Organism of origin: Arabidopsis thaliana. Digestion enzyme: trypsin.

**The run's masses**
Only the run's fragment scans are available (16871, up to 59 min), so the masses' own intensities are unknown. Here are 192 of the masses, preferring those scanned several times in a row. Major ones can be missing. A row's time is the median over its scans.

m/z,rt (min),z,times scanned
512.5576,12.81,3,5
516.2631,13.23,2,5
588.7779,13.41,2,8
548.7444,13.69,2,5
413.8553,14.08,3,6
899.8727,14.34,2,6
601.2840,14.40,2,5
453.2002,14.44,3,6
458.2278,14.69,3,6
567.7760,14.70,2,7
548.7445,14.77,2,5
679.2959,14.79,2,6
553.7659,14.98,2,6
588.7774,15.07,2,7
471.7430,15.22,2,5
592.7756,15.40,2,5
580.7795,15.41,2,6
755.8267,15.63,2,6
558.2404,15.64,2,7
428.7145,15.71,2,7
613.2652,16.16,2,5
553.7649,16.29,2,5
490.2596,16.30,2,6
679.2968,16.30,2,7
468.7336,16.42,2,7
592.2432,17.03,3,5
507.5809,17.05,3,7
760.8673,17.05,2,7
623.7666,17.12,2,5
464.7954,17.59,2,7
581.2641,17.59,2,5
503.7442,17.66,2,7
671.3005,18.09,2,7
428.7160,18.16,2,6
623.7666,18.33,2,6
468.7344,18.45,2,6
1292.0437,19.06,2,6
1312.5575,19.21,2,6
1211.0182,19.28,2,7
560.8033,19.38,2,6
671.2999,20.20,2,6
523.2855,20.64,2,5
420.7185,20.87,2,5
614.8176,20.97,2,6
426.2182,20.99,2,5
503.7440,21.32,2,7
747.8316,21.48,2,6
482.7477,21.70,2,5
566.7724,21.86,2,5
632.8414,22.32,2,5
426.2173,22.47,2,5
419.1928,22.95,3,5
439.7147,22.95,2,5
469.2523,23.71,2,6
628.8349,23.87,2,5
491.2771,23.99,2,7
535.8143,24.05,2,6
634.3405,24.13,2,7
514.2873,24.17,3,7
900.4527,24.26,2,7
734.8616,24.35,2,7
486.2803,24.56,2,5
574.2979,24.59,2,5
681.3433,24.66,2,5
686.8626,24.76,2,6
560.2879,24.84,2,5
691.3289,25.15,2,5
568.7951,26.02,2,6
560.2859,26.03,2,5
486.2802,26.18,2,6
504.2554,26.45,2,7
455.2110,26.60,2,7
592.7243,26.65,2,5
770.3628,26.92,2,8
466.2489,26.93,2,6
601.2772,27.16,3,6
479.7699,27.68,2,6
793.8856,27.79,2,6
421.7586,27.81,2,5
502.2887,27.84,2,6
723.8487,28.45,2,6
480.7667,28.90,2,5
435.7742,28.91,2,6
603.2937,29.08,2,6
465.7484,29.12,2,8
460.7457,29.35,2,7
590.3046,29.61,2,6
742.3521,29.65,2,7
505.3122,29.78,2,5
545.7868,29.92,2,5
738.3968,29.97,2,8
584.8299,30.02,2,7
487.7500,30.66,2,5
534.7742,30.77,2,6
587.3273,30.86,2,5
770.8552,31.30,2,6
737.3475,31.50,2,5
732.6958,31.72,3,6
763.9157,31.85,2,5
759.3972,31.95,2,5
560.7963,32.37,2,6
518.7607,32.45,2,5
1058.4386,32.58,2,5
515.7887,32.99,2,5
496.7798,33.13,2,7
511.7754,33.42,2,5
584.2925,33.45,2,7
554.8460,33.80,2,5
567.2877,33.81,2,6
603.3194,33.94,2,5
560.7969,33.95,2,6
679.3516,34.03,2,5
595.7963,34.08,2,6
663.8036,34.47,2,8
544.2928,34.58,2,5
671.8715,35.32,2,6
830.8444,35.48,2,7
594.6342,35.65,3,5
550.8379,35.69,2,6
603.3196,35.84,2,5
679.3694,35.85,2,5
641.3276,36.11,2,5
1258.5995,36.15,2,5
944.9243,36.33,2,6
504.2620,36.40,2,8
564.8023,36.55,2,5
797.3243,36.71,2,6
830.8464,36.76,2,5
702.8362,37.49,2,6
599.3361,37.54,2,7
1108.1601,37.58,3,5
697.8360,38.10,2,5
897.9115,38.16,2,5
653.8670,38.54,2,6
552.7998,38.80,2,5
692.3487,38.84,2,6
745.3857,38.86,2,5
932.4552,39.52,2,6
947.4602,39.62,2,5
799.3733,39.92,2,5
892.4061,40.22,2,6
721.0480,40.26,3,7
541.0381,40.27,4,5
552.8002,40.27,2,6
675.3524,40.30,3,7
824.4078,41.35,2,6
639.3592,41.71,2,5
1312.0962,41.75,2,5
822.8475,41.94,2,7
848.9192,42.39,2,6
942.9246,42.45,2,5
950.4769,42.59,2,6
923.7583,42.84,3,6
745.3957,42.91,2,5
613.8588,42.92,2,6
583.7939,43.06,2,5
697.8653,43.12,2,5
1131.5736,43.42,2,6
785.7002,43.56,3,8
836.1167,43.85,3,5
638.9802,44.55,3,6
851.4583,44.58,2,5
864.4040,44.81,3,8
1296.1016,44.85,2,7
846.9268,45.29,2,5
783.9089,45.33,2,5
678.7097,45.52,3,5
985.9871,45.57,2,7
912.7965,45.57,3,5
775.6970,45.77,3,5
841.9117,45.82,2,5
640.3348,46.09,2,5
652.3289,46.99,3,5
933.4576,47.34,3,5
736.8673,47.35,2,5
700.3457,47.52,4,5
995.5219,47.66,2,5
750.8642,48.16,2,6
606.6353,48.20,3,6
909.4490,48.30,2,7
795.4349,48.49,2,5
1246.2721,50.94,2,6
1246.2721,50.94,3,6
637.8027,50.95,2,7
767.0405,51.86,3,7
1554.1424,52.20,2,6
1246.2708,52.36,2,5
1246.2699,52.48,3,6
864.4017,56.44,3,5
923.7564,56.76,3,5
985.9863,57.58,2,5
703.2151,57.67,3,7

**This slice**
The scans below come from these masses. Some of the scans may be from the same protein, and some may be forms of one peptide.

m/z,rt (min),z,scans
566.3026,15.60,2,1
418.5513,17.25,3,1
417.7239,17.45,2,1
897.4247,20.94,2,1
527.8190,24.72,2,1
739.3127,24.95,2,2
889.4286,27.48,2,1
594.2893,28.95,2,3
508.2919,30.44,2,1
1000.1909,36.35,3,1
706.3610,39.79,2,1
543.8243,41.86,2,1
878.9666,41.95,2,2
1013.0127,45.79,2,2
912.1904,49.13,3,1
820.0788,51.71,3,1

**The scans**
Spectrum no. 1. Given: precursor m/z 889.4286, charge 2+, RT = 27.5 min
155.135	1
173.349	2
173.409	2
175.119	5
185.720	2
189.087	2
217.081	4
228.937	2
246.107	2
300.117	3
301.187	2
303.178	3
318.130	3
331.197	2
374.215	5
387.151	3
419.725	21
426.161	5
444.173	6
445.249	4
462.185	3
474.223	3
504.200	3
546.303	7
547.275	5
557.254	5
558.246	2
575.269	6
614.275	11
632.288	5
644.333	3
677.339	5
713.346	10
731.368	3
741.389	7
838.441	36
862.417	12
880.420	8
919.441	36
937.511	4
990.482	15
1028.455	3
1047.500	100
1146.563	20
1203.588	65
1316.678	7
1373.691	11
Likeliest peptide: SETSGLGVGAGGQMTAAQR
ID confidence: 99%
Ion assignments: y1 = 175.119, a2 = 189.087, b2 = 217.081, internal TSG = 246.107, b3-H2O = 300.117, y2 = 303.178, b3 = 318.130, y3 = 374.215, b4-H2O = 387.151, b5-H2O = 444.173, y4 = 445.249, b5 = 462.185, y5 = 546.303, a6 = 547.275, b6-H2O = 557.254, b6 = 575.269, b7-H2O = 614.275, b7 = 632.288, y6 = 677.339, b8-H2O = 713.346, b8 = 731.368, y8 = 862.417, prec-H2O²⁺ = 880.420, y9 = 919.441, y10 = 990.482, y11 = 1047.500, y12 = 1146.563, y13 = 1203.588, y14 = 1316.678, y15 = 1373.691

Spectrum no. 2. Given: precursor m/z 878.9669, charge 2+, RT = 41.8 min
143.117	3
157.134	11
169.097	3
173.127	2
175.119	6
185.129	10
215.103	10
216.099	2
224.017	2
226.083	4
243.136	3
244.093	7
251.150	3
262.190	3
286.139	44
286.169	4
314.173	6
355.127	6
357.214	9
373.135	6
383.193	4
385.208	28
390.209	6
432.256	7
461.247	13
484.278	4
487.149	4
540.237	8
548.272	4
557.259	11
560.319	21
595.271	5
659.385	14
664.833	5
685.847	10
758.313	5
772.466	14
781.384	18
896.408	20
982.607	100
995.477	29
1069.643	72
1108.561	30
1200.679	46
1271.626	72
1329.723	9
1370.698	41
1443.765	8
Likeliest peptide: ALENEMSPILVVATNR
ID confidence: 99%
Ion assignments: a2 = 157.134, y1 = 175.119, b2 = 185.129, internal TN = 216.099, internal EN-H2O = 226.083, internal LE = 243.136, internal EN = 244.093, b3 = 314.173, internal ENE-H2O = 355.127, internal ENE = 373.135, y3 = 390.209, y4 = 461.247, b5-NH3 = 540.237, b5 = 557.259, y5 = 560.319, y6 = 659.385, y7 = 772.466, y9 = 982.607, y10 = 1069.643, y11 = 1200.679, y12 = 1329.723, y13 = 1443.765

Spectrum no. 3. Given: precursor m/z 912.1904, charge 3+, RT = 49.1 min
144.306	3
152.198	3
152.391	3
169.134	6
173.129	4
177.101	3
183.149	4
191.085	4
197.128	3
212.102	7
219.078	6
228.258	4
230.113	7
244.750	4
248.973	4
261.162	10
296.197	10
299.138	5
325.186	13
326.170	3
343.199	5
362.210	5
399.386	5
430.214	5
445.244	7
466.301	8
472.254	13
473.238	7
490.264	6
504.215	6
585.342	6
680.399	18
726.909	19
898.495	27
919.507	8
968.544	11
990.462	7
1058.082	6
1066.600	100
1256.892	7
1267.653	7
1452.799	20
Likeliest peptide: QTIFLPVVGLVDPDTLKPGDLVGVNK
ID confidence: 90%
Ion assignments: internal PV-CO = 169.134, internal PV = 197.128, b2-H2O = 212.102, b2 = 230.113, internal IF = 261.162, internal PVV = 296.197, b3-H2O = 325.186, b3-NH3 = 326.170, b3 = 343.199, internal TIF = 362.210, internal PVVGL = 466.301, b4-H2O = 472.254, b4-NH3 = 473.238, b4 = 490.264, b5-H2O = 585.342, y14²⁺ = 726.909, y9 = 898.495, y19²⁺ = 968.544, y21-NH3²⁺ = 1058.082, y21²⁺ = 1066.600, y14 = 1452.799

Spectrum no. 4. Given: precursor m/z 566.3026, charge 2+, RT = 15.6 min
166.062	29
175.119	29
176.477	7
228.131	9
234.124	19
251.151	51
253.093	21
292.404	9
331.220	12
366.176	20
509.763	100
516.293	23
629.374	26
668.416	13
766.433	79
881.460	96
Likeliest peptide: IHDHINNLR
ID confidence: 99%
Ion assignments: y1 = 175.119, b2 = 251.151, internal HD = 253.093, b3 = 366.176, y8²⁺ = 509.763, y4 = 516.293, y5 = 629.374, y6 = 766.433, y7 = 881.460

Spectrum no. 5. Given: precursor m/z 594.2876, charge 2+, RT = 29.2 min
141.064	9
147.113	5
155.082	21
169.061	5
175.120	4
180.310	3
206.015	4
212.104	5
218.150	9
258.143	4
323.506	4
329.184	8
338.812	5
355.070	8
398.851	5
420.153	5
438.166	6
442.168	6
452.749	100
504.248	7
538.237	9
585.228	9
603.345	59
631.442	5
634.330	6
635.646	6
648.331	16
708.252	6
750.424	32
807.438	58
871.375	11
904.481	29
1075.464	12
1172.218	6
Likeliest peptide: unknown

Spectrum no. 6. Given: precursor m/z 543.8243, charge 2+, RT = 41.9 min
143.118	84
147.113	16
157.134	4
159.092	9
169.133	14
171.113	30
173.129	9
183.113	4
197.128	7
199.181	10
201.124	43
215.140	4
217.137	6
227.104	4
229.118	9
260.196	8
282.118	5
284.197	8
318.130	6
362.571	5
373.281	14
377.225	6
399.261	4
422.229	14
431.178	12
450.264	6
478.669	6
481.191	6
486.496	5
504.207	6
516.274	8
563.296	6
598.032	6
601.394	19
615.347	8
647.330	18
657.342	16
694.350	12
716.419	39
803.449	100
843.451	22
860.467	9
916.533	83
Likeliest peptide: GILSDVELLK
ID confidence: 99%
Ion assignments: a2 = 143.118, y1 = 147.113, b2 = 171.113, internal LS-CO = 173.129, internal LS-H2O = 183.113, internal LS = 201.124, internal VE = 229.118, y2 = 260.196, b3 = 284.197, y3 = 373.281, internal SDVE = 431.178, y5 = 601.394, y6 = 716.419, y7 = 803.449, y8 = 916.533

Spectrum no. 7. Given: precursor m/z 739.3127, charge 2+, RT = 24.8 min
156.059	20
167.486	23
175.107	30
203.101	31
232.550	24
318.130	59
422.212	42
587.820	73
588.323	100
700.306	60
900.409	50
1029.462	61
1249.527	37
Likeliest peptide: TTDMETVYDM[Oxidation]GAK
ID confidence: 99%
Ion assignments: a2 = 175.107, b2 = 203.101, b3 = 318.130, y4 = 422.212, y6 = 700.306, y8 = 900.409, y9 = 1029.462

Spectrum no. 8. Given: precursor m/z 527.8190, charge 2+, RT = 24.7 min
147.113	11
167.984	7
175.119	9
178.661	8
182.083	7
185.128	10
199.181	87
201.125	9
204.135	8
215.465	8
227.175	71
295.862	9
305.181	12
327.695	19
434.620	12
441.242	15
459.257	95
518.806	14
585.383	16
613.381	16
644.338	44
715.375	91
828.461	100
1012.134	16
Likeliest peptide: ILIAGQPGTGK
ID confidence: 99%
Ion assignments: y1 = 147.113, internal IA = 185.128, a2 = 199.181, y2 = 204.135, b2 = 227.175, y3 = 305.181, y5-H2O = 441.242, y5 = 459.257, prec-H2O²⁺ = 518.806, y7 = 644.338, y8 = 715.375, y9 = 828.461

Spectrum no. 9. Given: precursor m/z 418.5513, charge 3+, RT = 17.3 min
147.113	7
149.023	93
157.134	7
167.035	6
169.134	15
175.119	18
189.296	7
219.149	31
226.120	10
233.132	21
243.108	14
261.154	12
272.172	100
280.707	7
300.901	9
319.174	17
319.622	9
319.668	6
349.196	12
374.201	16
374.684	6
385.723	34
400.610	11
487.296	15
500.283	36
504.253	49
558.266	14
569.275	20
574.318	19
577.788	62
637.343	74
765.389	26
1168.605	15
Likeliest peptide: VFNQQHVEPR
ID confidence: 99%
Ion assignments: y1 = 175.119, a2 = 219.149, internal NQ = 243.108, y2 = 272.172, y5²⁺ = 319.174, y6-H2O²⁺ = 374.201, y4 = 500.283, y8²⁺ = 504.253, y9-NH3²⁺ = 569.275, y9²⁺ = 577.788, y5 = 637.343

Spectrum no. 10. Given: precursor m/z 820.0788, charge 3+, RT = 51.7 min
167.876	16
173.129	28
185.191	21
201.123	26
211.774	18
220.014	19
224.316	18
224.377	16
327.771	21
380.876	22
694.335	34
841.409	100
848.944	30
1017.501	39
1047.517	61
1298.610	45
Likeliest peptide: SLGLETPFAMIAGSEIFSLEMSK
ID confidence: 60%
Alternatives: something else, probability 40%
Ion assignments: a2 = 173.129, b2 = 201.123, y6 = 694.335, y7 = 841.409, b10 = 1047.517, y12 = 1298.610

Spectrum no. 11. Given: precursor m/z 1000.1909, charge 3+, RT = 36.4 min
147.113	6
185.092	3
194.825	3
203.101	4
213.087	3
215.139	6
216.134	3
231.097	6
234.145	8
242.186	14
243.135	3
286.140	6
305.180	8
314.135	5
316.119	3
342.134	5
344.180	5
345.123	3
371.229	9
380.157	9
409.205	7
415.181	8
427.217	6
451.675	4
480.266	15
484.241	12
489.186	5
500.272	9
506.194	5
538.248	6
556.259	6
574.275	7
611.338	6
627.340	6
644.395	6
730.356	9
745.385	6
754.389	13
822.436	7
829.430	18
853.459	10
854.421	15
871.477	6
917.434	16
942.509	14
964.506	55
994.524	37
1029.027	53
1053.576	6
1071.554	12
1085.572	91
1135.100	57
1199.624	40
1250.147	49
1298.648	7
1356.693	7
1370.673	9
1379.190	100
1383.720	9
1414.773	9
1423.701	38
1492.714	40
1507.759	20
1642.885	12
Likeliest peptide: IKEETEVIEGEVVEVQIDRPASSGVASK
ID confidence: 99%
Ion assignments: y1 = 147.113, internal ET-CO = 203.101, internal ET-H2O = 213.087, internal IE-CO = 215.139, y2-H2O = 216.134, internal ET = 231.097, y2 = 234.145, b2 = 242.186, internal IE = 243.135, internal GEV = 286.140, y3 = 305.180, b3 = 371.229, internal EGEV = 415.181, y10²⁺ = 480.266, b4 = 500.272, b6 = 730.356, b7 = 829.430, y17²⁺ = 871.477, b8 = 942.509, y19²⁺ = 964.506, prec-NH3³⁺ = 994.524, y20²⁺ = 1029.027, b9 = 1071.554, y21²⁺ = 1085.572, y22²⁺ = 1135.100, y23²⁺ = 1199.624, y24²⁺ = 1250.147, b12 = 1356.693, y26-NH3²⁺ = 1370.673, y26²⁺ = 1379.190, y14 = 1414.773, y16 = 1642.885

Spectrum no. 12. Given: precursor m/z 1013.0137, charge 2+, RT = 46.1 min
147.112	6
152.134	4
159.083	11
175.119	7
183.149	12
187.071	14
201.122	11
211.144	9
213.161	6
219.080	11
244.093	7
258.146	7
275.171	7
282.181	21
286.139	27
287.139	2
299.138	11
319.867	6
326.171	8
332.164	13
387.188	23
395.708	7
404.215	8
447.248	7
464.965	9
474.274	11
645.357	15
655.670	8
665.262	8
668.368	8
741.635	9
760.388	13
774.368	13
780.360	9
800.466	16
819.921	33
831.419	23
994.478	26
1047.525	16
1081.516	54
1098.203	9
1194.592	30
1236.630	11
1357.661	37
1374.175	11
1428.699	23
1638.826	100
Likeliest peptide: DAVTPLAYLSYADQLEQK
ID confidence: 99%
Ion assignments: y1 = 147.112, internal PL-CO = 183.149, b2 = 187.071, internal VT = 201.122, internal PL = 211.144, internal DQ = 244.093, a3 = 258.146, y2 = 275.171, internal PLA = 282.181, b3 = 286.139, b4 = 387.188, y3 = 404.215, y5 = 645.357, b7 = 668.368, y6 = 760.388, y14²⁺ = 819.921, b8 = 831.419, y8 = 994.478, y9 = 1081.516, b11 = 1194.592, y11 = 1357.661, y12 = 1428.699, y14 = 1638.826

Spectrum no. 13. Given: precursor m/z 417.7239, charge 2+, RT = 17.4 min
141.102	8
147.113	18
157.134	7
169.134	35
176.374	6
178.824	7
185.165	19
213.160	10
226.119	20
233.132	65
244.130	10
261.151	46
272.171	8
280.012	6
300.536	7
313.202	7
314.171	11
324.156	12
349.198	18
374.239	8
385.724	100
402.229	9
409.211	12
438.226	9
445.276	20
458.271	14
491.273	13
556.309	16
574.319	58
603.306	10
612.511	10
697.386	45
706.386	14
Likeliest peptide: M[Oxidation]IEALNK
ID confidence: 99%
Ion assignments: y1 = 147.113, a2 = 233.132, y2-NH3 = 244.130, internal IEA = 314.171, y3 = 374.239, prec-CH4SO²⁺ = 385.724, prec-NH3²⁺ = 409.211, y4 = 445.276, y5-H2O = 556.309, y5 = 574.319

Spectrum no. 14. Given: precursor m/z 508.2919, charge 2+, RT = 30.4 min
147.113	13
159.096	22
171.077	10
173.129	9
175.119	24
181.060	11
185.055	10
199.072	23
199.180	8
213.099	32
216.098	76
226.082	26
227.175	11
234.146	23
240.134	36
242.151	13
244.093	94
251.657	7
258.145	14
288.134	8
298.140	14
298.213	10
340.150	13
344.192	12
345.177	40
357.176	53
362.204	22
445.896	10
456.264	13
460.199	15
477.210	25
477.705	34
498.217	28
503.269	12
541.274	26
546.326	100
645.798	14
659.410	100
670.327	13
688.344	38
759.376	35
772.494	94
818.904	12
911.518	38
Likeliest peptide: NELLALQSK
ID confidence: 99%
Ion assignments: y1 = 147.113, internal LL-CO = 199.180, a2 = 216.098, b2-H2O = 226.082, internal LL = 227.175, y2 = 234.146, internal LQ = 242.151, b2 = 244.093, internal LLA = 298.213, b3-NH3 = 340.150, y3-H2O = 344.192, y3-NH3 = 345.177, b3 = 357.176, y3 = 362.204, y5 = 546.326, y6 = 659.410, y7 = 772.494

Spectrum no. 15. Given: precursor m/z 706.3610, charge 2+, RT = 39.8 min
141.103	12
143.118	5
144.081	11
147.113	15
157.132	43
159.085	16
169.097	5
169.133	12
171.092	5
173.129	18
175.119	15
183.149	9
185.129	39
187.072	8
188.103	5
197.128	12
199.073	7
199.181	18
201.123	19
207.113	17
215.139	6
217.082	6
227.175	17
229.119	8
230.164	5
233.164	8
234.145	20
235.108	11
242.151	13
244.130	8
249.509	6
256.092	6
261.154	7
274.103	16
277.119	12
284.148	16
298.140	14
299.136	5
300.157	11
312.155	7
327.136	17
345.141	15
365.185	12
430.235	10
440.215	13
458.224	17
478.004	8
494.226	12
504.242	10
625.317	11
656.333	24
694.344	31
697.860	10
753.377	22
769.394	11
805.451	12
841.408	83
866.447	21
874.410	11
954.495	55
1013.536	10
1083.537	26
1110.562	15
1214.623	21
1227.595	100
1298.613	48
Likeliest peptide: IAGSEIFSLEMSK
ID confidence: 99%
Ion assignments: y1 = 147.113, a2 = 157.132, internal SL-CO = 173.129, b2 = 185.129, internal SE-H2O = 199.073, internal SL = 201.123, internal FS-CO = 207.113, internal SE = 217.082, y2 = 234.145, internal FS = 235.108, b3 = 242.151, internal GSE-H2O = 256.092, internal GSE = 274.103, internal AGSE = 345.141, y3 = 365.185, b5-H2O = 440.215, b5 = 458.224, y4 = 494.226, y6 = 694.344, y7 = 841.408, y8 = 954.495, y9 = 1083.537, y11 = 1227.595

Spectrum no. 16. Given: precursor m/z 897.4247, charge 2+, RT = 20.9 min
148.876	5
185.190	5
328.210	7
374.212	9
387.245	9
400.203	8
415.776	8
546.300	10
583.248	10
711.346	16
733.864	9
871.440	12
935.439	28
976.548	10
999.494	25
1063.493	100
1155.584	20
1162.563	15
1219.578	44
Relative to scan 1, the neutral mass is about 15.99 Da heavier. Shared peaks include that scan's y3 and y5. Moved by the same mass: scan 1's y9 to 935.439, y11 to 1063.493, y12 to 1162.563, y13 to 1219.578.
Likeliest peptide: SETSGLGVGAGGQM[Oxidation]TAAQR
ID confidence: 90%
Ion assignments: y3 = 374.212, y5 = 546.300, y9-CH4SO = 871.440, y9 = 935.439, y11-CH4SO = 999.494, y11 = 1063.493, y13-CH4SO = 1155.584, y12 = 1162.563, y13 = 1219.578

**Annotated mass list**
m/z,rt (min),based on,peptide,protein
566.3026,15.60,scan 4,IHDHINNLR,At2g28450
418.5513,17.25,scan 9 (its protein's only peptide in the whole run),VFNQQHVEPR,Metal ion-binding protein (F4IX22) (rests on one peptide)
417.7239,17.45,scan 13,M[Oxidation]IEALNK,RuvB-like helicase (A0A654GEZ2)
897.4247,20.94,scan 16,SETSGLGVGAGGQM[Oxidation]TAAQR,DRT111
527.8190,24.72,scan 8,ILIAGQPGTGK,RuvB-like helicase (A0A654GEZ2)
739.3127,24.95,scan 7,TTDMETVYDM[Oxidation]GAK,RuvB-like helicase (A0A654GEZ2)
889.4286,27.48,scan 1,SETSGLGVGAGGQMTAAQR,DRT111
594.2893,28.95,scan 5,unlabelled,-
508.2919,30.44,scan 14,NELLALQSK,RRP7
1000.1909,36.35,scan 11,IKEETEVIEGEVVEVQIDRPASSGVASK,RuvB-like helicase (A0A654GEZ2)
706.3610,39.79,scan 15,IAGSEIFSLEMSK,RuvB-like helicase (A0A654GEZ2)
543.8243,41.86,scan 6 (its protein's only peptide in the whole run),GILSDVELLK,CHLH (rests on one peptide)
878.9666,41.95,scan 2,ALENEMSPILVVATNR,RuvB-like helicase (A0A654GEZ2)
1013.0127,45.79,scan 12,DAVTPLAYLSYADQLEQK,At2g28450
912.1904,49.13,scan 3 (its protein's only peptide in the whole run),QTIFLPVVGLVDPDTLKPGDLVGVNK,RPT5B (rests on one peptide)
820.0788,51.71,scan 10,SLGLETPFAMIAGSEIFSLEMSK (uncertain),"RuvB-like helicase (A0A654GEZ2), if the peptide is right"

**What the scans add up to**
- Scans 2, 7, 8, 11, 13 and 15: 6 peptides of RuvB-like helicase (AN1_LOCUS27104, A0A654GEZ2). These scans cover residues 69-79, 99-111, 127-154, 162-181 and 312-327 of its 469 residues. Scan 10 may belong here too.
- Scans 4 and 12: 2 peptides of Zinc finger CCCH domain-containing protein 24 (At2g28450, Q8L7S3). These scans cover residues 260-277 and 518-526 of its 809 residues.